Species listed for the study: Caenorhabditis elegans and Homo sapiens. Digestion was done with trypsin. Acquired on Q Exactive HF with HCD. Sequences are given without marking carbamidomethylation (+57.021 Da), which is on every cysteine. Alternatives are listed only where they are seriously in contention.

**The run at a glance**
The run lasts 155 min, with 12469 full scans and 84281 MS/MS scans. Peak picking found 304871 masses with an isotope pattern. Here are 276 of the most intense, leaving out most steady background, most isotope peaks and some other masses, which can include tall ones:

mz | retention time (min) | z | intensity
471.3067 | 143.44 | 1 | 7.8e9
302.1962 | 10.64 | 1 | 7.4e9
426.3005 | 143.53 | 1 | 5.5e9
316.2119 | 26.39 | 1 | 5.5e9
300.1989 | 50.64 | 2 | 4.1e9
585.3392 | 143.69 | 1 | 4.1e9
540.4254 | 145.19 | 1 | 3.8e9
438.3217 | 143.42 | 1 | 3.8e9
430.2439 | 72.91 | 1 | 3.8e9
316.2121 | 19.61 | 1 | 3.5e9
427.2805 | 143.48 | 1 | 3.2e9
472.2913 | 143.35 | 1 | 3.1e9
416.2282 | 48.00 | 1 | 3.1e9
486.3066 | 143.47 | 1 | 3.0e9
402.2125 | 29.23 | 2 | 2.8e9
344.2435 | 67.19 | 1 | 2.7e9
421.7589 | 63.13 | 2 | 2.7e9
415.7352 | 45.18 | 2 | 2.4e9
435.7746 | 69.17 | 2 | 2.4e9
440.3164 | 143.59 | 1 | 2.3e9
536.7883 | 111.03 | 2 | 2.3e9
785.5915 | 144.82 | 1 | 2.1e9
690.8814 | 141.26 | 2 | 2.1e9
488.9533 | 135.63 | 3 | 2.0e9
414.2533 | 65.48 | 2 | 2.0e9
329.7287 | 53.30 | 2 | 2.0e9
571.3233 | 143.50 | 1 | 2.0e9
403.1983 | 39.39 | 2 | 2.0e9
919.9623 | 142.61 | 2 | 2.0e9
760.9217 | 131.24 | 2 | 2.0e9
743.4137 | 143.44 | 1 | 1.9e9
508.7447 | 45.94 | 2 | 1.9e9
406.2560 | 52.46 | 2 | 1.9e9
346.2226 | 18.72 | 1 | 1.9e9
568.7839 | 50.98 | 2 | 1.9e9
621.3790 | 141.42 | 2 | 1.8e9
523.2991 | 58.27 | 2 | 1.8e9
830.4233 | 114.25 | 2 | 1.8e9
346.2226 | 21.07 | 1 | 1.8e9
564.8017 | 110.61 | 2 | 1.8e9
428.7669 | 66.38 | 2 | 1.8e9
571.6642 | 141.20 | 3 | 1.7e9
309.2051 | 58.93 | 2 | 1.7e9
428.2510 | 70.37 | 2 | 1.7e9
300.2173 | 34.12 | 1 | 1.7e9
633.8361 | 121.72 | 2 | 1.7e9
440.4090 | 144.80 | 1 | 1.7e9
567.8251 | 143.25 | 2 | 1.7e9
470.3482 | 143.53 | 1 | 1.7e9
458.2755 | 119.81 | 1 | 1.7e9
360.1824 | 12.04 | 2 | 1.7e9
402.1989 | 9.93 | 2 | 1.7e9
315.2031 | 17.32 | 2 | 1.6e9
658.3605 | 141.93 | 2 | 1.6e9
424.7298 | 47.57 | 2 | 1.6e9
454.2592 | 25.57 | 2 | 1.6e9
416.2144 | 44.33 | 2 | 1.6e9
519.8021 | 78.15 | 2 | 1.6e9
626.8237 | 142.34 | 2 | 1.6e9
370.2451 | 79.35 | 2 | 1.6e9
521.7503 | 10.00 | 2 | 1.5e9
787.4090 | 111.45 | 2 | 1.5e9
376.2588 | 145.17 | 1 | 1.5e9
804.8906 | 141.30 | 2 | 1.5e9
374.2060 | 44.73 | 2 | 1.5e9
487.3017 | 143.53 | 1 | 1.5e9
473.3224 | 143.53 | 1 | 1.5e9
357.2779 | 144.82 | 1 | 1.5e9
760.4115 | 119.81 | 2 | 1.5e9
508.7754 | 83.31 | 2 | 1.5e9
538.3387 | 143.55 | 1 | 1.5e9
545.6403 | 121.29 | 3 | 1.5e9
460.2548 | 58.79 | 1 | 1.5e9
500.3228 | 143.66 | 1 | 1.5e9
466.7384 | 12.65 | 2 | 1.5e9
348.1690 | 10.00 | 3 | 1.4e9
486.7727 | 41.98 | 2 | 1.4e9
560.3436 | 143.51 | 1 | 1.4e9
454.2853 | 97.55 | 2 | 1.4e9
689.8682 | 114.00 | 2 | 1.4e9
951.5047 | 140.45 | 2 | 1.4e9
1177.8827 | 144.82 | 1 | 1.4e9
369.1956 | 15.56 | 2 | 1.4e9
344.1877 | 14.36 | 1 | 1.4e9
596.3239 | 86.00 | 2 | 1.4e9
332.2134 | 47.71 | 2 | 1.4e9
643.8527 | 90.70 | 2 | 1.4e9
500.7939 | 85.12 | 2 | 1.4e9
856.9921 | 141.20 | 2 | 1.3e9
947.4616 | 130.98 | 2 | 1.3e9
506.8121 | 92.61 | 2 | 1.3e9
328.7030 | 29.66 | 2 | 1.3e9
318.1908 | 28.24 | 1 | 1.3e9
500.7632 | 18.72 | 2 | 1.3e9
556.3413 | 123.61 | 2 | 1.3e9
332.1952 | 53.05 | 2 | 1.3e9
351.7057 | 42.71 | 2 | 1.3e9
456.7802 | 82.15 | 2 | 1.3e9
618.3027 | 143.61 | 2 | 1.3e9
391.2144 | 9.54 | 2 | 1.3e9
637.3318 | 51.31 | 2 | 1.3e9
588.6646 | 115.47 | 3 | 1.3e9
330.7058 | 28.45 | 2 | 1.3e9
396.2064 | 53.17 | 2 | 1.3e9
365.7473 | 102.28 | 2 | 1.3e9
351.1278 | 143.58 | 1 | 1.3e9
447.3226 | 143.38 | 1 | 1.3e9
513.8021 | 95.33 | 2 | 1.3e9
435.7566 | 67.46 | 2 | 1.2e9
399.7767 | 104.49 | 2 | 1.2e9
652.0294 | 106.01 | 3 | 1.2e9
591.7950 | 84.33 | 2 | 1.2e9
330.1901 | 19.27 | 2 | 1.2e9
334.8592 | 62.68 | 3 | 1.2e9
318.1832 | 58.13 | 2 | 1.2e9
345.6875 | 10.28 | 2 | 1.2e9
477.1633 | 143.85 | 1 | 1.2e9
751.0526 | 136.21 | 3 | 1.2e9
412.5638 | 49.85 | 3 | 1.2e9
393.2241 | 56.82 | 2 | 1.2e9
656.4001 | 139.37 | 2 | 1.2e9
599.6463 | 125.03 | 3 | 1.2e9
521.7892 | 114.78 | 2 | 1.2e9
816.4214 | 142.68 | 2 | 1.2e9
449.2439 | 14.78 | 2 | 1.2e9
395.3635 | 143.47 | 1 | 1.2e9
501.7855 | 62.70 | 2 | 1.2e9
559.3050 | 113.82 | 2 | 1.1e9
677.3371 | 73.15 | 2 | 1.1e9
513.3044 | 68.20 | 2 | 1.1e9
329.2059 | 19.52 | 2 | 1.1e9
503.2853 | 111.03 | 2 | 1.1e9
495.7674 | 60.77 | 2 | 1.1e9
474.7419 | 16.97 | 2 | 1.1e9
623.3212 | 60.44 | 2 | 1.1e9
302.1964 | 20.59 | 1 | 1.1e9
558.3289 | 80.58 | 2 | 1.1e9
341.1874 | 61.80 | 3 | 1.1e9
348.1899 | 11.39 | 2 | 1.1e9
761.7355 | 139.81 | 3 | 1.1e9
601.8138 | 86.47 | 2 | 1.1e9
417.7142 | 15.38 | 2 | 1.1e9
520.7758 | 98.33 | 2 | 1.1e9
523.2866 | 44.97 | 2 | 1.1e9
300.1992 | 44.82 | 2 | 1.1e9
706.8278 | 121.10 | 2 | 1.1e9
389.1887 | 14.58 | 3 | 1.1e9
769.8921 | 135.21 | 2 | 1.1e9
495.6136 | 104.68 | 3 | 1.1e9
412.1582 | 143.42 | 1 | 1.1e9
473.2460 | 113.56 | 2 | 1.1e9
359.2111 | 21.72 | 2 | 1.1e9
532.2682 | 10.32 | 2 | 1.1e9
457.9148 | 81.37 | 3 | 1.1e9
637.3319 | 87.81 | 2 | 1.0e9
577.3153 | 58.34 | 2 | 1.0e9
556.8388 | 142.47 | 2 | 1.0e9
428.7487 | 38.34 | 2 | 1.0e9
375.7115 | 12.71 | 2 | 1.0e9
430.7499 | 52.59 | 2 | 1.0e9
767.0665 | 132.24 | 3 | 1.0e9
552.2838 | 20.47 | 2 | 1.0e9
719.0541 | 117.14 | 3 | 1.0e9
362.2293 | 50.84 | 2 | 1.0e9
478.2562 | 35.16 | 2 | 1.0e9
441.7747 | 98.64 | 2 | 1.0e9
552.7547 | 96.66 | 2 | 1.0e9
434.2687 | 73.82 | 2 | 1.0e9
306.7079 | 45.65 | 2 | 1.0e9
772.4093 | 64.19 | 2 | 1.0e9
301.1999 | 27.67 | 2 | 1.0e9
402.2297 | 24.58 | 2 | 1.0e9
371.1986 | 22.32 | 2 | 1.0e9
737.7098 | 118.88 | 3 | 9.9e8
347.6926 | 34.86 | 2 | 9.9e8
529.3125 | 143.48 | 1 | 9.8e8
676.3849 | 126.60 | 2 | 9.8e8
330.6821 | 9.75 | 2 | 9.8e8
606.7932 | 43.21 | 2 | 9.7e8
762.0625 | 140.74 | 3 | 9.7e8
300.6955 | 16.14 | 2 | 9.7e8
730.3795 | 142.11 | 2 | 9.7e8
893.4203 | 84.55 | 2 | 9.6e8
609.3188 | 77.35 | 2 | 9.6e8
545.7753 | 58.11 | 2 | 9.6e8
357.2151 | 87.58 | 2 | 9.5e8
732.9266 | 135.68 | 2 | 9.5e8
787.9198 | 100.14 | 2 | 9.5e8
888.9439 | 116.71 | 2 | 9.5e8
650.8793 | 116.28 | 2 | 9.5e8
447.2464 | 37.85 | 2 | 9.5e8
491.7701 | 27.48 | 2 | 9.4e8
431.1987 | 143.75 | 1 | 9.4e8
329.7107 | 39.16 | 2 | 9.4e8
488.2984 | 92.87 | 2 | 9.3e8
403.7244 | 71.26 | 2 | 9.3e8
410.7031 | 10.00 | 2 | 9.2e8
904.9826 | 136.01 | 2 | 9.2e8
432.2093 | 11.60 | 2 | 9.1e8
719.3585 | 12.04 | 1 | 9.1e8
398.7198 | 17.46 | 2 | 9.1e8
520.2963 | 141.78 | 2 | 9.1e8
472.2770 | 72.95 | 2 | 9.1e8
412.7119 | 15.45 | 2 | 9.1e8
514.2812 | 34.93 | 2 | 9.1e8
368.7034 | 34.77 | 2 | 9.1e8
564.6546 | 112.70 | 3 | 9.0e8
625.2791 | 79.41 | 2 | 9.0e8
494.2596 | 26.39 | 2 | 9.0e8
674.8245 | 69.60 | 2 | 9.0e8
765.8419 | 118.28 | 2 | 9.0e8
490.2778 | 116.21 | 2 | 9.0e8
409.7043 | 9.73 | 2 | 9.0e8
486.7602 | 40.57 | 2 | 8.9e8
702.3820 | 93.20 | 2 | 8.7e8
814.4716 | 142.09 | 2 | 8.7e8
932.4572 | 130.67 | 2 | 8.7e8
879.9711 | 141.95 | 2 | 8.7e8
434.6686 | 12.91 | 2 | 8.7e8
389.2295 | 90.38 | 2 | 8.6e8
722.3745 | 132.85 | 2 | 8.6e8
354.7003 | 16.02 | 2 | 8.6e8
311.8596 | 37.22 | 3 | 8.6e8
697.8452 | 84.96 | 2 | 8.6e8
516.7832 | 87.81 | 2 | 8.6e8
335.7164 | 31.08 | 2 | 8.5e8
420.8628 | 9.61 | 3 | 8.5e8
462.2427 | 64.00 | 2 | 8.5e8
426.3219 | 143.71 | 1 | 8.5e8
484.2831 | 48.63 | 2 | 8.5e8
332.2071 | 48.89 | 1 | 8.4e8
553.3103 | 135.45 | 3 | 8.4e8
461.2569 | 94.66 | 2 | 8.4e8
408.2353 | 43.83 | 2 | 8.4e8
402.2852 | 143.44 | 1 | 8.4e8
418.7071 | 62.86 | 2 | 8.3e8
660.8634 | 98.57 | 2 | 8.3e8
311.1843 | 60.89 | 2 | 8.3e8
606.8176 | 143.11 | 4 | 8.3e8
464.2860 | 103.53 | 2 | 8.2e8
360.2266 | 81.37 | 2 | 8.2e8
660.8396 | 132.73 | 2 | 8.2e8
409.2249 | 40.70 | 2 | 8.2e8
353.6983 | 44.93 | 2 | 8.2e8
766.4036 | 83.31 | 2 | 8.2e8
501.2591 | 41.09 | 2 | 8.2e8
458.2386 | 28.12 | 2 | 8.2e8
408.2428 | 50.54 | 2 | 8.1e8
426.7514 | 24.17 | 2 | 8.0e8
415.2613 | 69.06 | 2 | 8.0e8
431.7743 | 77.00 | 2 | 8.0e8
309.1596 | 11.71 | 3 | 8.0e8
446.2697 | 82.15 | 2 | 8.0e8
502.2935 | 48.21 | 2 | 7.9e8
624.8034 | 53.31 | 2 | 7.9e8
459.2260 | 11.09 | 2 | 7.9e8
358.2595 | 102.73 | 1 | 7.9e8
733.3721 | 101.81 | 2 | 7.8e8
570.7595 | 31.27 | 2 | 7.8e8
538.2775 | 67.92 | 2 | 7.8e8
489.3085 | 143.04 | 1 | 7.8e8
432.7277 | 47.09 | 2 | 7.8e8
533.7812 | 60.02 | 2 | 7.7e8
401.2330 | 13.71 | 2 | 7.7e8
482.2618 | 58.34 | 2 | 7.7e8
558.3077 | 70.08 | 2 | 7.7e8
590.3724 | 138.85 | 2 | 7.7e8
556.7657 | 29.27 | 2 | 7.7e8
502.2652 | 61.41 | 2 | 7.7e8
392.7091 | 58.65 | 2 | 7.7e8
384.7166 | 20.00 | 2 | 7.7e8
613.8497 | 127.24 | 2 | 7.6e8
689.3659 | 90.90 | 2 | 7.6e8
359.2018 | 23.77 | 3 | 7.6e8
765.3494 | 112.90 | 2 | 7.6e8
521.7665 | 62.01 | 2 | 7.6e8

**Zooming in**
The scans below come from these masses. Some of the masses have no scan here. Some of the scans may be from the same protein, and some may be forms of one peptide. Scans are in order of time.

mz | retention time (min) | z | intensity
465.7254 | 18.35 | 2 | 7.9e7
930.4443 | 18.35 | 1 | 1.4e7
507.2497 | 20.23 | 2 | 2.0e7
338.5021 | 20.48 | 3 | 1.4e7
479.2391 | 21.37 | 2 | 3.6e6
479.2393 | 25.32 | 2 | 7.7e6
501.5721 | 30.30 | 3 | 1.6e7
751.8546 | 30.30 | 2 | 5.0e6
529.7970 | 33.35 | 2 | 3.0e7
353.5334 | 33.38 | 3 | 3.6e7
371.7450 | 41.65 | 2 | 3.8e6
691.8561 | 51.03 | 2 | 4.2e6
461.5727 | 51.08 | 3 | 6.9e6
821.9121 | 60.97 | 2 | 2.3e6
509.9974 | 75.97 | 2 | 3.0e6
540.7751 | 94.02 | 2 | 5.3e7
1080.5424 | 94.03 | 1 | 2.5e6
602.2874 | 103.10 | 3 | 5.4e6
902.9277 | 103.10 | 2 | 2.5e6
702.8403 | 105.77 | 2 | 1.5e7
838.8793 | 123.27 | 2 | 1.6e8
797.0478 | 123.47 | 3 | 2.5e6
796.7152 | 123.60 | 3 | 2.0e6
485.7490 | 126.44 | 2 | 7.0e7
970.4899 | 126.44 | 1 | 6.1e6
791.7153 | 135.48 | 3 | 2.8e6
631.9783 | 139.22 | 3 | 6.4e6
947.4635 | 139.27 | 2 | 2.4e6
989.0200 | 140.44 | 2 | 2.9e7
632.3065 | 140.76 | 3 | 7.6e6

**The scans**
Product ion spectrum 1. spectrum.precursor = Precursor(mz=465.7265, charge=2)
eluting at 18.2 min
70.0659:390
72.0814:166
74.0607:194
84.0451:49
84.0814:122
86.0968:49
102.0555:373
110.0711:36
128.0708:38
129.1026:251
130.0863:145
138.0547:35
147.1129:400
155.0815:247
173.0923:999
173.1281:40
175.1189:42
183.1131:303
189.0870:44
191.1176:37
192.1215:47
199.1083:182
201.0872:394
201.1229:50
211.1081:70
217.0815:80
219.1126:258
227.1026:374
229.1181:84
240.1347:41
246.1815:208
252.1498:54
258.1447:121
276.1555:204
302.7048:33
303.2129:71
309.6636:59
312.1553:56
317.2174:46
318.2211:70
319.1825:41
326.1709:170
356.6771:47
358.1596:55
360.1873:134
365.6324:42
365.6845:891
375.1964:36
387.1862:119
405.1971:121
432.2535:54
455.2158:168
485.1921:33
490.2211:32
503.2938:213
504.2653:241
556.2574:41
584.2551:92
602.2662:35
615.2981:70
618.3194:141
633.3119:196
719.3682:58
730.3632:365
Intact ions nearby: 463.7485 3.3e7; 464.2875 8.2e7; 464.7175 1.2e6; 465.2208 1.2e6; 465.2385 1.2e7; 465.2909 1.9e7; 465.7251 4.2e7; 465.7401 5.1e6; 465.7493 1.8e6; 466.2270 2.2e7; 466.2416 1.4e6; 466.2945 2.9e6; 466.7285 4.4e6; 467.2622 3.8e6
Putative IDs:
1. AEPEVEEK 0.99
Peak identities: 147.1129 is y1 | 276.1555 is y2 | 405.1971 is y3 | 504.2653 is y4 | 633.3119 is y5 | 730.3632 is y6 | 365.6845 is y6(2+) | 201.0872 is b2 | 129.1026 is y1-H2O | 130.0863 is y1-NH3 | 258.1447 is y2-H2O | 387.1862 is y3-H2O | 615.2981 is y5-H2O | 356.6771 is y6-H2O(2+) | 173.0923 is a2 | 199.1083 is int EP-CO | 201.1229 is int EV-CO | 211.1081 is int EV-H2O | 227.1026 is int EP | 229.1181 is int EV | 326.1709 is int PEV | 358.1596 is int EVE | 455.2158 is int EPEV | 584.2551 is int PEVEE | 70.0659 is imm P | 72.0814 is imm V | 84.0451 is imm E-H2O | 84.0814 is imm K-NH3 | 102.0555 is imm E

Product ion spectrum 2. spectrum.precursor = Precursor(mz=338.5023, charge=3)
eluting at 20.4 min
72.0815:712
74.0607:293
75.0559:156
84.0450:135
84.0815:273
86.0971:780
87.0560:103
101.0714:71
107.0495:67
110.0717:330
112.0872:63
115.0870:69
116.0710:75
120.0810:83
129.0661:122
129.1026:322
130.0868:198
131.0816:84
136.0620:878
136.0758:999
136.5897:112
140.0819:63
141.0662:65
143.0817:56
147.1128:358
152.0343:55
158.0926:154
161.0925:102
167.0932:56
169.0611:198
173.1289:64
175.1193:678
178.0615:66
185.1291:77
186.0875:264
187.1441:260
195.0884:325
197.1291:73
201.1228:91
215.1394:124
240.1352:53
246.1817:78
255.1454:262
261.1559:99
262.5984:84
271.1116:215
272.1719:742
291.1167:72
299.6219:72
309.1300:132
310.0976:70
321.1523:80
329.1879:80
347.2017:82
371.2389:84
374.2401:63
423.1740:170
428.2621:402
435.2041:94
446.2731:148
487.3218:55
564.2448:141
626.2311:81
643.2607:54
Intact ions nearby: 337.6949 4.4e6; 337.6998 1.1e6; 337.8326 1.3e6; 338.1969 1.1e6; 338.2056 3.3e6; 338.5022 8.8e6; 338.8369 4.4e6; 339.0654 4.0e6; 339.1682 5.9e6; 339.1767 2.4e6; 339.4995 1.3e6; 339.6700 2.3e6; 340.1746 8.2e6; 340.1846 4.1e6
Putative IDs:
1. GHNNYGVPR 0.99
Peak identities: 175.1193 is y1 | 272.1719 is y2 | 136.5897 is y2(2+) | 371.2389 is y3 | 428.2621 is y4 | 195.0884 is b2 | 309.1300 is b3 | 423.1740 is b4 | 643.2607 is b6 | 158.0926 is y1-NH3 | 255.1454 is y2-NH3 | 291.1167 is b3-H2O | 626.2311 is b6-NH3 | 167.0932 is a2 | 197.1291 is int VP | 72.0815 is imm V | 87.0560 is imm N | 110.0717 is imm H | 112.0872 is imm R-NH3 | 136.0758 is imm Y

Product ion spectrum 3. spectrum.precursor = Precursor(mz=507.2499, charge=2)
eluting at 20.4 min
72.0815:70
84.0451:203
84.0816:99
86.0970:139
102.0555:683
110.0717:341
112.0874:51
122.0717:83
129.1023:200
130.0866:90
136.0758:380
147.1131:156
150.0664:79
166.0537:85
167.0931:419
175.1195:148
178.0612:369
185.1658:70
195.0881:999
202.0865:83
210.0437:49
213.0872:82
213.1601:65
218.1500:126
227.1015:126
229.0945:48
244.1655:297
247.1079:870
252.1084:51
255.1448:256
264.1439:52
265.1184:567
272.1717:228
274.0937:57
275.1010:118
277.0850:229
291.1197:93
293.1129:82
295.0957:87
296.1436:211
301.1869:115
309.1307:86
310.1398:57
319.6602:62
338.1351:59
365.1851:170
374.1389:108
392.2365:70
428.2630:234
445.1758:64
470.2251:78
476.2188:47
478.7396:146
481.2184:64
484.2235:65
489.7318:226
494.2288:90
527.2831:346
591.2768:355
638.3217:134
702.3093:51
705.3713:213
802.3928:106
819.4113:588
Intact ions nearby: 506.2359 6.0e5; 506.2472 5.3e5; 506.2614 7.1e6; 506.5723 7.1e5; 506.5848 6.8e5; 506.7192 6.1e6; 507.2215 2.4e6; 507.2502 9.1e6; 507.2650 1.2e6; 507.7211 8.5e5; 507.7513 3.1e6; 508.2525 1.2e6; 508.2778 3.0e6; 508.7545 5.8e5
Same neutral mass as scan 2, at another charge and at about the same time. Recurring here: scan 2's b2, b3, y1, y2 and y4.
Putative IDs:
1. GHNNYGVPR 0.99
Peak identities: 175.1195 is y1 | 272.1717 is y2 | 428.2630 is y4 | 705.3713 is y6 | 819.4113 is y7 | 478.7396 is y8(2+) | 195.0881 is b2 | 309.1307 is b3 | 255.1448 is y2-NH3 | 802.3928 is y7-NH3 | 470.2251 is y8-NH3(2+) | 291.1197 is b3-H2O | 167.0931 is a2 | 72.0815 is imm V | 110.0717 is imm H | 112.0874 is imm R-NH3 | 136.0758 is imm Y

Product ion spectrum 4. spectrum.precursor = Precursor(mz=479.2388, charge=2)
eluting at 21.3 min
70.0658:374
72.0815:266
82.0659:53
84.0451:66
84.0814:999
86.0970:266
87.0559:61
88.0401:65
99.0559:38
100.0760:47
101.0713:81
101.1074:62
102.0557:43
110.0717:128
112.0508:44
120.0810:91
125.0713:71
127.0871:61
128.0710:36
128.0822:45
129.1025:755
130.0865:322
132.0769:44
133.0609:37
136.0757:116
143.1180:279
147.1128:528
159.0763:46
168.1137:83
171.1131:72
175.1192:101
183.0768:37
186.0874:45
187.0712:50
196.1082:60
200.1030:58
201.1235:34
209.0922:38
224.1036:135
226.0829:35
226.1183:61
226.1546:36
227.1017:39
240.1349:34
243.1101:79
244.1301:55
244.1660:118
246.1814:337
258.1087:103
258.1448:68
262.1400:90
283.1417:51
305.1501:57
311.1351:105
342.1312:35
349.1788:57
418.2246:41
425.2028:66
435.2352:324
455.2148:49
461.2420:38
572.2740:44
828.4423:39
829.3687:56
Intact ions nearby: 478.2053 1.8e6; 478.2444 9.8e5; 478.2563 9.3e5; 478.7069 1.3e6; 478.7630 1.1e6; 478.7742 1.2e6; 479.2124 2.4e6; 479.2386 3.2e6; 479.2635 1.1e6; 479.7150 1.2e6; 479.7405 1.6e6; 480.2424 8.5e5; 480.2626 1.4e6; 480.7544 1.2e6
Putative IDs:
1. KDAAFYDK 0.99
Peak identities: 147.1128 is y1 | 262.1400 is y2 | 425.2028 is y3 | 572.2740 is y4 | 829.3687 is y7 | 244.1301 is b2 | 129.1025 is y1-H2O | 130.0865 is y1-NH3 | 226.1183 is b2-H2O | 227.1017 is b2-NH3 | 101.1074 is a1 | 84.0814 is imm K-NH3 | 88.0401 is imm D | 120.0810 is imm F | 136.0757 is imm Y

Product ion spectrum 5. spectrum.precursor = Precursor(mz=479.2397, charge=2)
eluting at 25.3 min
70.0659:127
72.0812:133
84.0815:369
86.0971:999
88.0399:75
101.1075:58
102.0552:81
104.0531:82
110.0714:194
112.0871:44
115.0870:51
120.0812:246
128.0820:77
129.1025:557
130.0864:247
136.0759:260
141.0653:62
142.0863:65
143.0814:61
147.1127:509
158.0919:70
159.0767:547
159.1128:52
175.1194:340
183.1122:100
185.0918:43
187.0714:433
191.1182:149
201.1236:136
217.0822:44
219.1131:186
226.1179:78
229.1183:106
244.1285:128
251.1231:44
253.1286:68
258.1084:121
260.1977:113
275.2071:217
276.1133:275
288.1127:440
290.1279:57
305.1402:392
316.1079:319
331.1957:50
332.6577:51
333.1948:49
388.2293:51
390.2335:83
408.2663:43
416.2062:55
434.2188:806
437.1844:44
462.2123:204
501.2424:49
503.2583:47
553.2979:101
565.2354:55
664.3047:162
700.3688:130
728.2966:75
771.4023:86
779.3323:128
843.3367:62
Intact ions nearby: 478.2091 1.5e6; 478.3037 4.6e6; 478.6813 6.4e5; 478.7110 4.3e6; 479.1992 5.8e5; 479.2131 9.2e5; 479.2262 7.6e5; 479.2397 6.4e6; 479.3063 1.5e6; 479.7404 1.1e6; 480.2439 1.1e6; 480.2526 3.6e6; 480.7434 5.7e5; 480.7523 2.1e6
Putative IDs:
1. DAAFYDKK 0.99
Peak identities: 147.1127 is y1 | 275.2071 is y2 | 390.2335 is y3 | 553.2979 is y4 | 700.3688 is y5 | 771.4023 is y6 | 187.0714 is b2 | 258.1084 is b3 | 129.1025 is y1-H2O | 130.0864 is y1-NH3 | 88.0399 is a1 | 159.0767 is a2 | 84.0815 is imm K-NH3 | 101.1075 is imm K | 120.0812 is imm F | 136.0759 is imm Y

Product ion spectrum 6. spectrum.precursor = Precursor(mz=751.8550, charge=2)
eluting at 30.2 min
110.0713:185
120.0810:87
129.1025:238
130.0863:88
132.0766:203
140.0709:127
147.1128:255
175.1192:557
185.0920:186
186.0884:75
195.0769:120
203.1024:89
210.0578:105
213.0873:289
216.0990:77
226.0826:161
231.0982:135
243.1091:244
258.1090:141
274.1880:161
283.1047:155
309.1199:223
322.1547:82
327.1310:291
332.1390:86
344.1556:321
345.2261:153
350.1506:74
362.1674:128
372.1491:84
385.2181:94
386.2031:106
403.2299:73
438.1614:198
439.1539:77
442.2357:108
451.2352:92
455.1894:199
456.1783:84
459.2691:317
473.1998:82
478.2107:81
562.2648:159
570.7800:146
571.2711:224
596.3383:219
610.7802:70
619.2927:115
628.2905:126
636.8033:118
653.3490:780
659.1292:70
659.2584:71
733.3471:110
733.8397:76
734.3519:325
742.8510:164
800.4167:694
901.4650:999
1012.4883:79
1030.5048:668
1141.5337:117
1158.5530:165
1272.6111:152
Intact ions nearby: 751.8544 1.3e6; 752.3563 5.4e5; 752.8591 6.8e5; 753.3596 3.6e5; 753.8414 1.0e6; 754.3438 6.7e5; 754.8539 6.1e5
Putative IDs:
1. ETNQETFGHNAVR 0.99
Peak identities: 175.1192 is y1 | 274.1880 is y2 | 345.2261 is y3 | 459.2691 is y4 | 653.3490 is y6 | 800.4167 is y7 | 901.4650 is y8 | 451.2352 is y8(2+) | 1030.5048 is y9 | 1272.6111 is y11 | 636.8033 is y11(2+) | 231.0982 is b2 | 473.1998 is b4 | 1012.4883 is y9-H2O | 1141.5337 is y10-NH3 | 570.7800 is y10-H2O(2+) | 571.2711 is y10-NH3(2+) | 628.2905 is y11-NH3(2+) | 213.0873 is b2-H2O | 327.1310 is b3-H2O | 455.1894 is b4-H2O | 456.1783 is b4-NH3 | 203.1024 is a2 | 742.8510 is precursor-H2O(2+) | 186.0884 is int NA | 216.0990 is int TN | 243.1091 is int NQ | 258.1090 is int QE | 344.1556 is int TNQ | 372.1491 is int NQE | 110.0713 is imm H | 120.0810 is imm F

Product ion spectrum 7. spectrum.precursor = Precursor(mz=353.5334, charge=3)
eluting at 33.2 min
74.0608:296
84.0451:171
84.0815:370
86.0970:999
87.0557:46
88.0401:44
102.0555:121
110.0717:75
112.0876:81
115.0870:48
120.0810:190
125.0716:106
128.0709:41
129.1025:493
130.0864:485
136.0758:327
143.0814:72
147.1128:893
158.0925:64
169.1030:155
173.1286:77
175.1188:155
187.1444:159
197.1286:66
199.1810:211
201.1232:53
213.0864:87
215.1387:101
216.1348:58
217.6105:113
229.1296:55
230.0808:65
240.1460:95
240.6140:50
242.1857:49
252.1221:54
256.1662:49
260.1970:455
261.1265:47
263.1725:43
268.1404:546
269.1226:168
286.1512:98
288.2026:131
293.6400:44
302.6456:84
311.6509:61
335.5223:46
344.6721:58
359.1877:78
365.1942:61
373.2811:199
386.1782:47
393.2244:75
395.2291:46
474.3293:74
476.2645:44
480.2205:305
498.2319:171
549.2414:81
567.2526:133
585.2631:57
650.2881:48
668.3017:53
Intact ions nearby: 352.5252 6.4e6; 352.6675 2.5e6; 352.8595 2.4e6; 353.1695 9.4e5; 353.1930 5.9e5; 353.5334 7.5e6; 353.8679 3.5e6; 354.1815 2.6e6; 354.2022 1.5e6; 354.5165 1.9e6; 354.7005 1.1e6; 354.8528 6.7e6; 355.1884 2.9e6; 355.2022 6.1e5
Putative IDs:
1. ERPDSTLIK 0.99
Peak identities: 147.1128 is y1 | 74.0608 is y1(2+) | 260.1970 is y2 | 373.2811 is y3 | 187.1444 is y3(2+) | 474.3293 is y4 | 286.1512 is b2 | 498.2319 is b4 | 585.2631 is b5 | 129.1025 is y1-H2O | 130.0864 is y1-NH3 | 242.1857 is y2-H2O | 268.1404 is b2-H2O | 269.1226 is b2-NH3 | 365.1942 is b3-H2O | 480.2205 is b4-H2O | 240.6140 is b4-H2O(2+) | 567.2526 is b5-H2O | 668.3017 is b6-H2O | 102.0555 is a1 | 197.1286 is int TL-H2O | 213.0864 is int PD | 215.1387 is int TL | 84.0451 is imm E-H2O | 84.0815 is imm K-NH3 | 86.0970 is imm L/I | 88.0401 is imm D | 112.0876 is imm R-NH3

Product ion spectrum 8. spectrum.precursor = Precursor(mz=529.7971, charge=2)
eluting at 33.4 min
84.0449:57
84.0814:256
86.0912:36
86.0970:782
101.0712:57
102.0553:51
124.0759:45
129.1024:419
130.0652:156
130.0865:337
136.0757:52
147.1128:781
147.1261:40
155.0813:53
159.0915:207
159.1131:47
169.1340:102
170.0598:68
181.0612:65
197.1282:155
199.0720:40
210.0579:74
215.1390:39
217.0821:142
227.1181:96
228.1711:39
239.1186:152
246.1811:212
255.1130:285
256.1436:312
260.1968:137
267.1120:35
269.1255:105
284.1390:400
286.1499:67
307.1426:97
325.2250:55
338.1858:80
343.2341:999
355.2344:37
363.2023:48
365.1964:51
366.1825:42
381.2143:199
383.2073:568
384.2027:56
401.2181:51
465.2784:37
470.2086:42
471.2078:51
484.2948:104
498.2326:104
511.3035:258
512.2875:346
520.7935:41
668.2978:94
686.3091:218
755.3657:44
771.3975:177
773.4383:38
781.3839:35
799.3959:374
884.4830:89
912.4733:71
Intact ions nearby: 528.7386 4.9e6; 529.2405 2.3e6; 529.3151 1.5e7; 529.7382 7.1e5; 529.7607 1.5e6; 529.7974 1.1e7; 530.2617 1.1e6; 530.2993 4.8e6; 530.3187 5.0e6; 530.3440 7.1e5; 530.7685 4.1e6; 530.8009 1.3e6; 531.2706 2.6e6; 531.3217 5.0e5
Same neutral mass as scan 7, in a different charge state and at about the same time. Shared peaks include that scan's b2, b4, y1 and y2.
Putative IDs:
1. ERPDSTLIK 0.99
Peak identities: 147.1128 is y1 | 260.1968 is y2 | 773.4383 is y7 | 465.2784 is y8(2+) | 286.1499 is b2 | 383.2073 is b3 | 498.2326 is b4 | 686.3091 is b6 | 799.3959 is b7 | 912.4733 is b8 | 129.1024 is y1-H2O | 130.0865 is y1-NH3 | 269.1255 is b2-NH3 | 365.1964 is b3-H2O | 366.1825 is b3-NH3 | 668.2978 is b6-H2O | 781.3839 is b7-H2O | 102.0553 is a1 | 771.3975 is a7 | 884.4830 is a8 | 520.7935 is precursor-H2O(2+) | 84.0449 is imm E-H2O | 84.0814 is imm K-NH3 | 86.0970 is imm L/I

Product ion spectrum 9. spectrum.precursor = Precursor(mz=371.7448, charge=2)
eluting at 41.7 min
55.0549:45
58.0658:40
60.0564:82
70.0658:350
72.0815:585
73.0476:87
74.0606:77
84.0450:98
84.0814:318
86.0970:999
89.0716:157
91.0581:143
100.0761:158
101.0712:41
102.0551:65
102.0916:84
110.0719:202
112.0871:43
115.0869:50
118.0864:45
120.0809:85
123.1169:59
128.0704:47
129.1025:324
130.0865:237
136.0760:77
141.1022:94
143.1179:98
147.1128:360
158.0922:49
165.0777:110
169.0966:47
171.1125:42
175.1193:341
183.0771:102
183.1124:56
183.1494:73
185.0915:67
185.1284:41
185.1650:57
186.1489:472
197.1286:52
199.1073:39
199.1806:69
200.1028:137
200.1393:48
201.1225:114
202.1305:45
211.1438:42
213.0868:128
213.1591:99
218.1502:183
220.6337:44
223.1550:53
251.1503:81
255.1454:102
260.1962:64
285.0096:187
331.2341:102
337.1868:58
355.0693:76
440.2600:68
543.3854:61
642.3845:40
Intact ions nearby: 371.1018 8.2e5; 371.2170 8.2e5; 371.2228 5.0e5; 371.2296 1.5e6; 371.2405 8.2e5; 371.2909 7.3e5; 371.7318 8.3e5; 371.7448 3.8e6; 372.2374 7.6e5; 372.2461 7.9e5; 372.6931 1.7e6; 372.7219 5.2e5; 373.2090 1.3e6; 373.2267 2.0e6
Putative IDs: unassigned

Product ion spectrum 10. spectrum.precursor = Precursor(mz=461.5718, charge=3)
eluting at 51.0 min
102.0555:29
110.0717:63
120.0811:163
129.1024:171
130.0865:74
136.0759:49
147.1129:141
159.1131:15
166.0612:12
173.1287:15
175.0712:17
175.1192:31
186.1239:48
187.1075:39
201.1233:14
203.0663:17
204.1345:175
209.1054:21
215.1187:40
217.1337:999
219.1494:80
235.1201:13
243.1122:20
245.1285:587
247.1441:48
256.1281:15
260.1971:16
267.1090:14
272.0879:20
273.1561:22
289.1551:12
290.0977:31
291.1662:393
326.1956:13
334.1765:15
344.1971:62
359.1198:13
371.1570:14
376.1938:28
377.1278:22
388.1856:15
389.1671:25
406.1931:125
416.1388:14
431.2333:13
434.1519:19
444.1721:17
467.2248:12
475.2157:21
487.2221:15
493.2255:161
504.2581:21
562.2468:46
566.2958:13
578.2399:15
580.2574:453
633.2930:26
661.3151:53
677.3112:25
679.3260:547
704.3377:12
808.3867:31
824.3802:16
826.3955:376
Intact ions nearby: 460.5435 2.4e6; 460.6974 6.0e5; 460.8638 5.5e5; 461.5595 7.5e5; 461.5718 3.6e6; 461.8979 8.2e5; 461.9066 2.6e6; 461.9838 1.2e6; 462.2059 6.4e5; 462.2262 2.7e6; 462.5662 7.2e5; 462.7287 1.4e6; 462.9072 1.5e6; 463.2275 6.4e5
Putative IDs:
1. VSIHEIAEQSNR 0.80
2. another sequence or form 0.20
Peak identities: 175.1192 is y1 | 376.1938 is y3 | 504.2581 is y4 | 633.2930 is y5 | 704.3377 is y6 | 187.1075 is b2 | 566.2958 is b5 | 487.2221 is y4-NH3 | 431.2333 is b8-H2O(2+) | 159.1131 is a2 | 102.0555 is imm E | 110.0717 is imm H

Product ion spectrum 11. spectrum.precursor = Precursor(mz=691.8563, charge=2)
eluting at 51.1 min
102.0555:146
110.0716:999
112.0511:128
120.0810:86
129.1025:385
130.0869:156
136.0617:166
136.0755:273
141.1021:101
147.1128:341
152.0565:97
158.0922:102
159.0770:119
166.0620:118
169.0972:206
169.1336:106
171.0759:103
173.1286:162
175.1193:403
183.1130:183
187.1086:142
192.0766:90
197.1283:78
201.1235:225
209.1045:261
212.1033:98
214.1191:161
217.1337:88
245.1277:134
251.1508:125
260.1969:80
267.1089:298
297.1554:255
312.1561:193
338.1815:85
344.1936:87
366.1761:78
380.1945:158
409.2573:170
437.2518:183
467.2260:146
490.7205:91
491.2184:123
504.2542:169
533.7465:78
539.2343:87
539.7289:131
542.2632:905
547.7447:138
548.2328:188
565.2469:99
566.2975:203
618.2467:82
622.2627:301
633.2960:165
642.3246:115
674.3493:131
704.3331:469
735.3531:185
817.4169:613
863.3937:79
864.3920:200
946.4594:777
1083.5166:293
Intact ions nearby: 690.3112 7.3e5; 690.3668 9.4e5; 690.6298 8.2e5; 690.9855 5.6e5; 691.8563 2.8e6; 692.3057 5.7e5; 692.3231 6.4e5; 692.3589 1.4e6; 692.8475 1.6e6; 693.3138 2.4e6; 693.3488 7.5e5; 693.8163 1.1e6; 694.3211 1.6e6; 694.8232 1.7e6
Putative IDs:
1. VSIHEIAEQSNR 0.99
Peak identities: 175.1193 is y1 | 504.2542 is y4 | 633.2960 is y5 | 704.3331 is y6 | 817.4169 is y7 | 946.4594 is y8 | 1083.5166 is y9 | 542.2632 is y9(2+) | 642.3246 is y11(2+) | 187.1086 is b2 | 437.2518 is b4 | 566.2975 is b5 | 158.0922 is y1-NH3 | 533.7465 is y9-NH3(2+) | 169.0972 is b2-H2O | 409.2573 is a4 | 173.1286 is int SI-CO | 183.1130 is int SI-H2O | 201.1235 is int SI | 251.1508 is int IH | 267.1089 is int HE | 338.1815 is int SIH | 380.1945 is int IHE | 467.2260 is int SIHE | 102.0555 is imm E | 110.0716 is imm H

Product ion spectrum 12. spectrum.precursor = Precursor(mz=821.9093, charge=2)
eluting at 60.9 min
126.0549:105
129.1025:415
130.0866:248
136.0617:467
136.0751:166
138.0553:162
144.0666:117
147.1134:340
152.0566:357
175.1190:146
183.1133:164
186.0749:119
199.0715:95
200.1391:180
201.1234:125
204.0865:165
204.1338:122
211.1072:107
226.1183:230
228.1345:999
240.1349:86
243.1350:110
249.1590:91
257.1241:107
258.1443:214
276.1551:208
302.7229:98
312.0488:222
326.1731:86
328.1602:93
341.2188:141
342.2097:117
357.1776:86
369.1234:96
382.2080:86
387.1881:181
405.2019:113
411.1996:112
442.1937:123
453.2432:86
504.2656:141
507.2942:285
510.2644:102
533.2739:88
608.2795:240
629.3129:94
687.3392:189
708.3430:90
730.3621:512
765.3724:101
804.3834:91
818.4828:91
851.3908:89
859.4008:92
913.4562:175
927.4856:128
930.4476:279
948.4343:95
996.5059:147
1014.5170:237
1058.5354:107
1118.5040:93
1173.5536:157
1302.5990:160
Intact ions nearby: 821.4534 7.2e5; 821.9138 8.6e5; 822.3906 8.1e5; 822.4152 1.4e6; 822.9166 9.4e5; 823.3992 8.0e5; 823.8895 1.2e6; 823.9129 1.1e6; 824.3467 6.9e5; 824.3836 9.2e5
Relative to scan 1, the neutral mass is about 712.37 Da heavier. Shared peaks include that scan's y1, y2, y3, y4 and y6. Shifted by that mass: scan 1's b2 to 913.4562 (b8 here).
Putative IDs:
1. LNIEDKAEPEVEEK 0.90
Peak identities: 147.1134 is y1 | 276.1551 is y2 | 405.2019 is y3 | 504.2656 is y4 | 730.3621 is y6 | 859.4008 is y7 | 930.4476 is y8 | 1058.5354 is y9 | 1173.5536 is y10 | 1302.5990 is y11 | 708.3430 is y12(2+) | 765.3724 is y13(2+) | 228.1345 is b2 | 341.2188 is b3 | 913.4562 is b8 | 129.1025 is y1-H2O | 130.0866 is y1-NH3 | 258.1443 is y2-H2O | 387.1881 is y3-H2O | 211.1072 is b2-NH3 | 453.2432 is b4-NH3 | 200.1391 is a2 | 243.1350 is int IE | 326.1731 is int PEV | 357.1776 is int NIE

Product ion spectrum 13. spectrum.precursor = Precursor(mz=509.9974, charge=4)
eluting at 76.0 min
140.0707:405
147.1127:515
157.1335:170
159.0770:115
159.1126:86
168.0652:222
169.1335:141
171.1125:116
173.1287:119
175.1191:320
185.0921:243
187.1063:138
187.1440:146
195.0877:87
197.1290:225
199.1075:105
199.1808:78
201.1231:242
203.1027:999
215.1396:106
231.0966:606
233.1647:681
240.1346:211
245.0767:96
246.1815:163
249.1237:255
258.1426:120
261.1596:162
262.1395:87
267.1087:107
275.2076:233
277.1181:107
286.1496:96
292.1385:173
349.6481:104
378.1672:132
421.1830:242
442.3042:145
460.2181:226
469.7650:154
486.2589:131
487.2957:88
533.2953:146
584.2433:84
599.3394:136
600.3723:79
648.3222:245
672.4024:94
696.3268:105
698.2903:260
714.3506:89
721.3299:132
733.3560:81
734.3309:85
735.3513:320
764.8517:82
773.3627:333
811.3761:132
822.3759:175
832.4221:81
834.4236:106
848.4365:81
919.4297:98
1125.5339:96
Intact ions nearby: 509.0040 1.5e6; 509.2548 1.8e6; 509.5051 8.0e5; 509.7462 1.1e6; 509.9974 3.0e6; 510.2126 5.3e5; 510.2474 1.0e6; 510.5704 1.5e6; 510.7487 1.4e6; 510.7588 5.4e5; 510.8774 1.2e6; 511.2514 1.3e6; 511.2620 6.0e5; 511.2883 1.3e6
Putative IDs:
1. TEFLPGHEYNLSDEEKK selected as M+1 0.99
Peak identities: 147.1127 is y1 | 275.2076 is y2 | 533.2953 is y4 | 648.3222 is y5 | 735.3513 is y6 | 848.4365 is y7 | 1125.5339 is y9 | 696.3268 is y11(2+) | 773.3627 is y13(2+) | 231.0966 is b2 | 378.1672 is b3 | 258.1426 is y4-H2O(2+) | 764.8517 is y13-NH3(2+) | 203.1027 is a2 | 292.1385 is int PGH | 421.1830 is int PGHE | 584.2433 is int PGHEY | 698.2903 is int PGHEYN

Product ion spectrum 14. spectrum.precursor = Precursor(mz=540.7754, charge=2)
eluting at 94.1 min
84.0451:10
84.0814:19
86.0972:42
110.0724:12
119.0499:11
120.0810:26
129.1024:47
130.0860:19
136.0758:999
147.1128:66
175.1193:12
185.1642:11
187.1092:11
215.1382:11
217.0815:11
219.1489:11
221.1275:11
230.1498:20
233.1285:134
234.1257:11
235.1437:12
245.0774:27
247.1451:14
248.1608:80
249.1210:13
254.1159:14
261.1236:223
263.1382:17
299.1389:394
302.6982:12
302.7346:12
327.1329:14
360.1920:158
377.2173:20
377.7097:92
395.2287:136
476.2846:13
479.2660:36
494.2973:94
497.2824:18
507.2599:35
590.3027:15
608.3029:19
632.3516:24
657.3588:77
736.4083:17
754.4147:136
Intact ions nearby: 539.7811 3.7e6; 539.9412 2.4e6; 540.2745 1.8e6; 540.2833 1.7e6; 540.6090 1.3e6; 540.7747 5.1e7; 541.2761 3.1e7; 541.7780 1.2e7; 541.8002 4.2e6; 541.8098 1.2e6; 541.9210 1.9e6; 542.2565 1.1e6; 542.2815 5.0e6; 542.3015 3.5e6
Putative IDs:
1. YYPYVFTK 0.99
Peak identities: 147.1128 is y1 | 248.1608 is y2 | 395.2287 is y3 | 494.2973 is y4 | 657.3588 is y5 | 754.4147 is y6 | 377.7097 is y6(2+) | 327.1329 is b2 | 129.1024 is y1-H2O | 130.0860 is y1-NH3 | 230.1498 is y2-H2O | 377.2173 is y3-H2O | 476.2846 is y4-H2O | 736.4083 is y6-H2O | 299.1389 is a2 | 219.1489 is int VF-CO | 221.1275 is int FT-CO | 233.1285 is int YP-CO | 235.1437 is int YV-CO | 247.1451 is int VF | 249.1210 is int FT | 261.1236 is int YP | 263.1382 is int YV | 360.1920 is int PYV | 507.2599 is int PYVF | 84.0814 is imm K-NH3 | 120.0810 is imm F | 136.0758 is imm Y

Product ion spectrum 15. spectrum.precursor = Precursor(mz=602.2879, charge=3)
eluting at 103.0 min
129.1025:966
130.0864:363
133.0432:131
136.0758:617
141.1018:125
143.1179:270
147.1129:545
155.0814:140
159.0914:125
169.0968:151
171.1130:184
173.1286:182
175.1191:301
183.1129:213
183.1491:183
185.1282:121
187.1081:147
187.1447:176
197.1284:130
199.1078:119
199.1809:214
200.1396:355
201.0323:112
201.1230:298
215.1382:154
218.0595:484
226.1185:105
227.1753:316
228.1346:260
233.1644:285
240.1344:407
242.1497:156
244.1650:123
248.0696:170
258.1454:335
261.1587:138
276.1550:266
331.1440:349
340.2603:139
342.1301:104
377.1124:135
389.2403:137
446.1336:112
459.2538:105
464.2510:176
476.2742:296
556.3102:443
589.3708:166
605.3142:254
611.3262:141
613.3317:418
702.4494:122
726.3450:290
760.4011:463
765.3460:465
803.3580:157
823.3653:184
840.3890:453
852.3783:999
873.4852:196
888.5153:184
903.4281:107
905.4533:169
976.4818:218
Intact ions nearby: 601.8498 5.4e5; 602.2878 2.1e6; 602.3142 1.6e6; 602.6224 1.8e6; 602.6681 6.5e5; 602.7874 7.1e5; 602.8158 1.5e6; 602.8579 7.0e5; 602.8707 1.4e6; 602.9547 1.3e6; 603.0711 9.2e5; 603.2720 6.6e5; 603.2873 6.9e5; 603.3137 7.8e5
Putative IDs:
1. KTSFFDNISCESLEK 0.99
Peak identities: 147.1129 is y1 | 276.1550 is y2 | 389.2403 is y3 | 476.2742 is y4 | 605.3142 is y5 | 765.3460 is y6 | 852.3783 is y7 | 464.2510 is b4 | 726.3450 is b6 | 840.3890 is b7 | 129.1025 is y1-H2O | 130.0864 is y1-NH3 | 258.1454 is y2-H2O | 823.3653 is b7-NH3 | 377.1124 is int SCE | 133.0432 is imm C(cam)

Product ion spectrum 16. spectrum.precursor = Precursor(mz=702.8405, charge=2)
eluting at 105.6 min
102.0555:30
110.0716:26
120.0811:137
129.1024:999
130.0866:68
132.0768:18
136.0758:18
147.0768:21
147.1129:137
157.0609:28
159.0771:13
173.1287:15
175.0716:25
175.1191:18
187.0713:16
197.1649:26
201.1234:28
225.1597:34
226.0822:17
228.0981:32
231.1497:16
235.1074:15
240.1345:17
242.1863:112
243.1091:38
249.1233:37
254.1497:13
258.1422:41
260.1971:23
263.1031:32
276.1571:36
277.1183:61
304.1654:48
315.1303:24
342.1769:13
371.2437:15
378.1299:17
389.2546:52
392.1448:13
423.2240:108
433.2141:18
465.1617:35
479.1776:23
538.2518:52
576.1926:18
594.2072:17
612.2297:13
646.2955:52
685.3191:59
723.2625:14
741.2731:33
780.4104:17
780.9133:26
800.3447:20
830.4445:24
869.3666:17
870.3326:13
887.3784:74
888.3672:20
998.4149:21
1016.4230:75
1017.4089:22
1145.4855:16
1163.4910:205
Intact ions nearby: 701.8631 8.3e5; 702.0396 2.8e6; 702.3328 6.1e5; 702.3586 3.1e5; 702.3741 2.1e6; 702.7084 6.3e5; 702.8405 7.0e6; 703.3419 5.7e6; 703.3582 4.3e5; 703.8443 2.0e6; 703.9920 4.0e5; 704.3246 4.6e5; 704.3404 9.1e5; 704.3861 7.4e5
Putative IDs:
1. LKFESDFDFEK 0.99
Peak identities: 147.1129 is y1 | 276.1571 is y2 | 423.2240 is y3 | 538.2518 is y4 | 685.3191 is y5 | 800.3447 is y6 | 887.3784 is y7 | 1016.4230 is y8 | 1163.4910 is y9 | 646.2955 is y10(2+) | 242.1863 is b2 | 389.2546 is b3 | 129.1024 is y1-H2O | 130.0866 is y1-NH3 | 258.1422 is y2-H2O | 869.3666 is y7-H2O | 998.4149 is y8-H2O | 1145.4855 is y9-H2O | 225.1597 is b2-NH3 | 371.2437 is b3-H2O | 235.1074 is int DF-CO | 249.1233 is int FE-CO | 263.1031 is int DF | 277.1183 is int FE | 378.1299 is int DFD | 392.1448 is int DFE | 465.1617 is int SDFD | 479.1776 is int FESD | 102.0555 is imm E | 120.0811 is imm F

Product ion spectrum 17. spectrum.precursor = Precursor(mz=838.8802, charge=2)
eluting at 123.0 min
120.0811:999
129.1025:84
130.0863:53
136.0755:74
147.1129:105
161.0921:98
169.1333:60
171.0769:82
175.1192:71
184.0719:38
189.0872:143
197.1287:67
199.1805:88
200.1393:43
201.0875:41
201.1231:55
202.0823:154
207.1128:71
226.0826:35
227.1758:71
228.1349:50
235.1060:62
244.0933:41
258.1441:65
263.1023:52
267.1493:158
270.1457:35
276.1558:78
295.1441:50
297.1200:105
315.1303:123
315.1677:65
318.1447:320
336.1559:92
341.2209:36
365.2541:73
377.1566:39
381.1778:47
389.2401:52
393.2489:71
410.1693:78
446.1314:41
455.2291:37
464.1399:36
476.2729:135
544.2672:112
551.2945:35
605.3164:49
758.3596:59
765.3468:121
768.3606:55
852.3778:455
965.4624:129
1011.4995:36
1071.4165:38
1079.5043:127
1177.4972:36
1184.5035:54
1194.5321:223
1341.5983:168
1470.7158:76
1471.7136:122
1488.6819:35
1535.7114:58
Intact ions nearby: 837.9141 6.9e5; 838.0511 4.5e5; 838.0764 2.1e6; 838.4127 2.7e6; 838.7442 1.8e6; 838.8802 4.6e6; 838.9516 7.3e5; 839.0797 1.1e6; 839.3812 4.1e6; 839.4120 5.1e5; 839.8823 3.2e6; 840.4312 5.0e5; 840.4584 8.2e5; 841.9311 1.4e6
Against scan 15, the neutral mass is about 128.10 Da lighter. Shared peaks include scan 15's y1, y2, y3, y4, y5, y6 and y7. Moved by the same mass: scan 15's b4 to 336.1559 (b3 here).
Putative IDs:
1. TSFFDNISCESLEK 0.99
Peak identities: 147.1129 is y1 | 276.1558 is y2 | 389.2401 is y3 | 476.2729 is y4 | 605.3164 is y5 | 765.3468 is y6 | 852.3778 is y7 | 965.4624 is y8 | 1079.5043 is y9 | 1194.5321 is y10 | 1341.5983 is y11 | 1488.6819 is y12 | 189.0872 is b2 | 336.1559 is b3 | 129.1025 is y1-H2O | 130.0863 is y1-NH3 | 258.1441 is y2-H2O | 1177.4972 is y10-NH3 | 171.0769 is b2-H2O | 318.1447 is b3-H2O | 161.0921 is a2 | 200.1393 is int NI-CO | 201.1231 is int IS | 207.1128 is int SF-CO | 228.1349 is int NI | 235.1060 is int SF | 263.1023 is int FD | 267.1493 is int FF-CO | 295.1441 is int FF | 315.1677 is int NIS | 410.1693 is int FFD | 120.0811 is imm F

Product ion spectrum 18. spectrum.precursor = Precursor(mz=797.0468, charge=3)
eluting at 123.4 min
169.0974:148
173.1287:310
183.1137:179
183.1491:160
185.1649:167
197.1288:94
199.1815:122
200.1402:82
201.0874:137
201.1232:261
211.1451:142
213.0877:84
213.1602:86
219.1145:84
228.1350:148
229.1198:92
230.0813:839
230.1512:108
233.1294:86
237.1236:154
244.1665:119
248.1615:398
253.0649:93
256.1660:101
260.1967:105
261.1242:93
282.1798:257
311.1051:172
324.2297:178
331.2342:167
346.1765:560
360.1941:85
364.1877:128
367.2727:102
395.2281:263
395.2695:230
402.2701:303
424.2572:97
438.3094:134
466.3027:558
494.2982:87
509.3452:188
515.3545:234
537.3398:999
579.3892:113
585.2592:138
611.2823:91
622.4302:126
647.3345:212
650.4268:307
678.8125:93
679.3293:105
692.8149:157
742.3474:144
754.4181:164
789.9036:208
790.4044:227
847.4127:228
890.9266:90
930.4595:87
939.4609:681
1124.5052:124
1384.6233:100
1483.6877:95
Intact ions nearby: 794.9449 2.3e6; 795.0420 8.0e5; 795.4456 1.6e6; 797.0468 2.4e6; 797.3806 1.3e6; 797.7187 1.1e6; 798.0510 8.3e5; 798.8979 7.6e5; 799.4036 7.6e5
Putative IDs:
1. VTYM[Oxidation]PSN[Deamidated]GIDGRYYPYVFTK selected as M+1 0.90
Peak identities: 248.1615 is y2 | 395.2281 is y3 | 494.2982 is y4 | 754.4181 is y6 | 647.3345 is y10(2+) | 789.9036 is y13(2+) | 847.4127 is y14(2+) | 890.9266 is y15(2+) | 939.4609 is y16(2+) | 201.1232 is b2 | 364.1877 is b3 | 230.1512 is y2-H2O | 930.4595 is y16-H2O(2+) | 183.1137 is b2-H2O | 346.1765 is b3-H2O | 173.1287 is a2 | 360.1941 is int PYV | 790.4044 is y13(2+)+i

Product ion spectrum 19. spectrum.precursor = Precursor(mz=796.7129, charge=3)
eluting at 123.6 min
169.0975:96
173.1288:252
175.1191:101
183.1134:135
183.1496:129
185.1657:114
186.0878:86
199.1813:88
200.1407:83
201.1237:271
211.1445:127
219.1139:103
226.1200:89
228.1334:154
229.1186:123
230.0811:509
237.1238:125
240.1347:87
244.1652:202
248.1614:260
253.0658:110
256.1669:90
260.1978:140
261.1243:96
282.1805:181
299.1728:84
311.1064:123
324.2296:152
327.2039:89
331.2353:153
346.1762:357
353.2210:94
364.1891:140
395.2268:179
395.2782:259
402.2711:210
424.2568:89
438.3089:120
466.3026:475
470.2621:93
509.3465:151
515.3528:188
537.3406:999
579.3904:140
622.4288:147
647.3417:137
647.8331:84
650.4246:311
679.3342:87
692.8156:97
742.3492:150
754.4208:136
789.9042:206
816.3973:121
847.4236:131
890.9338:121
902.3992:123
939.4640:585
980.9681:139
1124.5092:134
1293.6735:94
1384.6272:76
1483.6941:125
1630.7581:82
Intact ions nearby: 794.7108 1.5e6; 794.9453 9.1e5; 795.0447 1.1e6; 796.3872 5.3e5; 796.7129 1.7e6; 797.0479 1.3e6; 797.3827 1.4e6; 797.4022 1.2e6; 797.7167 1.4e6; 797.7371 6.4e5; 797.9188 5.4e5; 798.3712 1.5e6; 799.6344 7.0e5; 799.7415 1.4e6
Against scan 14, this peptide measures about 1307.58 Da heavier. Shared peaks include scan 14's y2, y3 and y6.
Putative IDs:
1. VTYM[Oxidation]PSN[Deamidated]GIDGRYYPYVFTK 0.98
Peak identities: 248.1614 is y2 | 395.2268 is y3 | 754.4208 is y6 | 1293.6735 is y10 | 647.3417 is y10(2+) | 789.9042 is y13(2+) | 847.4236 is y14(2+) | 890.9338 is y15(2+) | 939.4640 is y16(2+) | 201.1237 is b2 | 364.1891 is b3 | 183.1134 is b2-H2O | 346.1762 is b3-H2O | 173.1288 is a2

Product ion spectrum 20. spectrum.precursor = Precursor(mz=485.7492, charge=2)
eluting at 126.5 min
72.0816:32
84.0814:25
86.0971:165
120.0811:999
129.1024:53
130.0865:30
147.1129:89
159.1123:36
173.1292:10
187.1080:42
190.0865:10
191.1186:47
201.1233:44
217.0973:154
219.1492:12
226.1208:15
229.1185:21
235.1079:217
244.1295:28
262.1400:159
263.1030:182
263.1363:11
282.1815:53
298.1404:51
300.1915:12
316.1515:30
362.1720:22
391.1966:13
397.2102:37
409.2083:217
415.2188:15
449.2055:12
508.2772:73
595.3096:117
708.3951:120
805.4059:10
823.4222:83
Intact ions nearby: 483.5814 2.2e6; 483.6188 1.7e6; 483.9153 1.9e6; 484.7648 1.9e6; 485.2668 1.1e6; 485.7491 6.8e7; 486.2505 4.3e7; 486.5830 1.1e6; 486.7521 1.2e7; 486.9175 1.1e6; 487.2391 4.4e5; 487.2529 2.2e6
Putative IDs:
1. FDLSVFDK 0.99
Peak identities: 147.1129 is y1 | 262.1400 is y2 | 409.2083 is y3 | 508.2772 is y4 | 595.3096 is y5 | 708.3951 is y6 | 823.4222 is y7 | 263.1030 is b2 | 129.1024 is y1-H2O | 130.0865 is y1-NH3 | 244.1295 is y2-H2O | 391.1966 is y3-H2O | 805.4059 is y7-H2O | 235.1079 is a2 | 159.1123 is int SV-CO | 173.1292 is int LS-CO | 187.1080 is int SV | 201.1233 is int LS | 229.1185 is int DL | 282.1815 is int LSV-H2O | 298.1404 is int DLS-H2O | 300.1915 is int LSV | 316.1515 is int DLS | 362.1720 is int VFD | 415.2188 is int DLSV | 449.2055 is int SVFD | 72.0816 is imm V | 84.0814 is imm K-NH3 | 86.0971 is imm L/I | 120.0811 is imm F

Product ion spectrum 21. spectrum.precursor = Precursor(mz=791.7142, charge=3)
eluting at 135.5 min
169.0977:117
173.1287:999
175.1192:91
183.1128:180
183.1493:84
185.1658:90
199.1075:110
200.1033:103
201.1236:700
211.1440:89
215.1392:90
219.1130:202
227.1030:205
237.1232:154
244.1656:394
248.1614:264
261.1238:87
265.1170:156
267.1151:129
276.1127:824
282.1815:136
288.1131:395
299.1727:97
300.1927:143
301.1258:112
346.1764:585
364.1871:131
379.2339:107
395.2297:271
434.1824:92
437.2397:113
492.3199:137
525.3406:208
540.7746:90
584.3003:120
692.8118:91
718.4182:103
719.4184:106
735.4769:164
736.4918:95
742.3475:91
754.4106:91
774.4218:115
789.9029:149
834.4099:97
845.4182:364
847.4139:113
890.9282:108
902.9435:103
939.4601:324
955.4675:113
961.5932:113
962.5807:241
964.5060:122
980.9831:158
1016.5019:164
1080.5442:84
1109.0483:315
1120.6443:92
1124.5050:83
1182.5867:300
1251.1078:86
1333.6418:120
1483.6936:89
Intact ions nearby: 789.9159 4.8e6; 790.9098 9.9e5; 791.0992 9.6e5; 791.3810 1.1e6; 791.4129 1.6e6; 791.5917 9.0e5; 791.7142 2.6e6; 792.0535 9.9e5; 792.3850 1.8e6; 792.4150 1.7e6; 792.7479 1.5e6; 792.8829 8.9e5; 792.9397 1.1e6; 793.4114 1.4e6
Putative IDs:
1. VTYMPSN[Deamidated]GIDGRYYPYVFTK selected as M+1 0.75
2. another sequence or form 0.25
Peak identities: 248.1614 is y2 | 395.2297 is y3 | 754.4106 is y6 | 1080.5442 is y8 | 540.7746 is y8(2+) | 789.9029 is y13(2+) | 847.4139 is y14(2+) | 890.9282 is y15(2+) | 939.4601 is y16(2+) | 201.1236 is b2 | 364.1871 is b3 | 183.1128 is b2-H2O | 346.1764 is b3-H2O | 173.1287 is a2

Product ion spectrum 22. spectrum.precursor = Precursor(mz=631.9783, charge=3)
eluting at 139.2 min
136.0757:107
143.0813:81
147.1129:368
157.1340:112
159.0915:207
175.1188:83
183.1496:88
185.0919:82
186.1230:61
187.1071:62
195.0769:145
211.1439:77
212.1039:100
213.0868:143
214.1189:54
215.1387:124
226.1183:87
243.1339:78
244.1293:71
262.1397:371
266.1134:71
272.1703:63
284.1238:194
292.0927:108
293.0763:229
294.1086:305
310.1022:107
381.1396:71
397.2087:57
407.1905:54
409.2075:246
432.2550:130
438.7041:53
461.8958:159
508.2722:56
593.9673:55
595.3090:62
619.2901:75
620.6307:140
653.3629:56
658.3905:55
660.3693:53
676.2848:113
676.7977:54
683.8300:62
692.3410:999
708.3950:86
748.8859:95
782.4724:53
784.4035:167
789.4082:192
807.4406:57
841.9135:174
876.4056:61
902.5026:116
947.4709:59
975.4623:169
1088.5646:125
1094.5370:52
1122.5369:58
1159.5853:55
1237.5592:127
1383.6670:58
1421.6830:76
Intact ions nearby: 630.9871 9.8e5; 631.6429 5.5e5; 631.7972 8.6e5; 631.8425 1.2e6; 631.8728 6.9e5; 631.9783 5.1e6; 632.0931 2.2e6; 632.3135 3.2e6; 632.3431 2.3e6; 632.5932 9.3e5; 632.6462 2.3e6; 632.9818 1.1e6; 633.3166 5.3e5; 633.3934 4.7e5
Relative to scan 20, this peptide measures about 923.43 Da heavier. Shared peaks include that scan's y1, y2, y3, y4, y5 and y6.
Putative IDs:
1. NPDALPCRFDLSVFDK 0.99
Peak identities: 147.1129 is y1 | 262.1397 is y2 | 409.2075 is y3 | 508.2722 is y4 | 595.3090 is y5 | 708.3950 is y6 | 1383.6670 is y11 | 692.3410 is y11(2+) | 748.8859 is y12(2+) | 784.4035 is y13(2+) | 841.9135 is y14(2+) | 593.9673 is y15(3+) | 212.1039 is b2 | 244.1293 is y2-H2O | 683.8300 is y11-NH3(2+) | 195.0769 is b2-NH3 | 310.1022 is b3-NH3 | 381.1396 is b4-NH3 | 183.1496 is int LP-CO | 185.0919 is int PD-CO | 187.1071 is int SV | 211.1439 is int LP | 213.0868 is int PD | 284.1238 is int PDA | 397.2087 is int PDAL | 676.2848 is int PCRFD

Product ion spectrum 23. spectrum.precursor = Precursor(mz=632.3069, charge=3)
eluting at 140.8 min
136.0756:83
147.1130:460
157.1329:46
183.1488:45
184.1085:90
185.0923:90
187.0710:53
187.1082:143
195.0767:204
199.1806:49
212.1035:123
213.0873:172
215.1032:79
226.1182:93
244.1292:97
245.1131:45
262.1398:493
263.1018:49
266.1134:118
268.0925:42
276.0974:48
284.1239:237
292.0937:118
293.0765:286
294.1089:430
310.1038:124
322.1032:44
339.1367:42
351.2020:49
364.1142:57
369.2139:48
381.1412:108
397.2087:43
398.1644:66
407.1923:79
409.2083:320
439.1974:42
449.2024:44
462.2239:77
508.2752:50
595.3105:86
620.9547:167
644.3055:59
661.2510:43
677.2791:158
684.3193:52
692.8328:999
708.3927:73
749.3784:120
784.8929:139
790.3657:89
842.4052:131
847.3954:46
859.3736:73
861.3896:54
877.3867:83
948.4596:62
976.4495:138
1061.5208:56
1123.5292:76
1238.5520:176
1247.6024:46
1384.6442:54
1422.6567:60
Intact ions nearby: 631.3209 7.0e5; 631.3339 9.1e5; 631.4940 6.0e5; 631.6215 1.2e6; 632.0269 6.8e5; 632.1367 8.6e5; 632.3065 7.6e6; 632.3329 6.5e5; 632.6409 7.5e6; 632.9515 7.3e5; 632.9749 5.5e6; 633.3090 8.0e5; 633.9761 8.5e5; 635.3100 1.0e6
Putative IDs: unidentified

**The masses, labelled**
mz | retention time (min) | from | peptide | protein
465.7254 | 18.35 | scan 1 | AEPEVEEK | car-1
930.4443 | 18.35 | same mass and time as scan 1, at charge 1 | AEPEVEEK | car-1
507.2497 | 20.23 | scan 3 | GHNNYGVPR | car-1
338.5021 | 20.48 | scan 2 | GHNNYGVPR | car-1
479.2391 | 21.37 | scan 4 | KDAAFYDK | car-1
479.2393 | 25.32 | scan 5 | DAAFYDKK | car-1
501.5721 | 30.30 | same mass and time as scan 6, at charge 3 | ETNQETFGHNAVR | car-1
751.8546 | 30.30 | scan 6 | ETNQETFGHNAVR | car-1
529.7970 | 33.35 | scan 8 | ERPDSTLIK | nkb-1
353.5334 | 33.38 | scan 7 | ERPDSTLIK | nkb-1
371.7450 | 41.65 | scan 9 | unknown | -
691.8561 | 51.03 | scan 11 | VSIHEIAEQSNR | ufbp-1 (or a close relative)
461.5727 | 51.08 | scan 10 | VSIHEIAEQSNR (uncertain) | ufbp-1 (or a close relative), if the peptide is right
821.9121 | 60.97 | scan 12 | LNIEDKAEPEVEEK | car-1
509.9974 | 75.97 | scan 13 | TEFLPGHEYNLSDEEKK selected as M+1 | nuo-6
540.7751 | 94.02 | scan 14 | YYPYVFTK | nkb-1
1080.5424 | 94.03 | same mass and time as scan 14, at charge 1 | YYPYVFTK | nkb-1
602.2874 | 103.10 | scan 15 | KTSFFDNISCESLEK | car-1
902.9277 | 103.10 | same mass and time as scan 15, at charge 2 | KTSFFDNISCESLEK | car-1
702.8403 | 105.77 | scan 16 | LKFESDFDFEK | car-1
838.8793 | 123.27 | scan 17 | TSFFDNISCESLEK | car-1
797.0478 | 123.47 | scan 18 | VTYM[Oxidation]PSN[Deamidated]GIDGRYYPYVFTK selected as M+1 | nkb-1
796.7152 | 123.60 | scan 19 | VTYM[Oxidation]PSN[Deamidated]GIDGRYYPYVFTK | nkb-1
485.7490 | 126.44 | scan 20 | FDLSVFDK | nkb-1
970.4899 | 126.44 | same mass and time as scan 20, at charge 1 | FDLSVFDK | nkb-1
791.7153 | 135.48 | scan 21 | VTYMPSN[Deamidated]GIDGRYYPYVFTK selected as M+1 (uncertain) | nkb-1, if the peptide is right
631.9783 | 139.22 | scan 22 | NPDALPCRFDLSVFDK | nkb-1
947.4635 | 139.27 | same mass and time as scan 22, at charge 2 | NPDALPCRFDLSVFDK | nkb-1
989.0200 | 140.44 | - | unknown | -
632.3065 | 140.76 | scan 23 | unknown | -

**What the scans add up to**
- Scans 1, 2, 3, 4, 5, 6, 12, 15, 16 and 17: 9 peptides of Protein LSM14 homolog car-1 (car-1, Q9XW17). These scans cover residues 169-177, 184-194, 210-246 and 261-273 of its 340 residues.
- Scans 7, 8, 14, 18, 19, 20 and 22: 5 peptides of Sodium/potassium-transporting ATPase subunit beta-1 (nkb-1, Q93235). These scans cover residues 106-114, 159-174 and 242-261 of its 320 residues. Scan 21 may belong here too.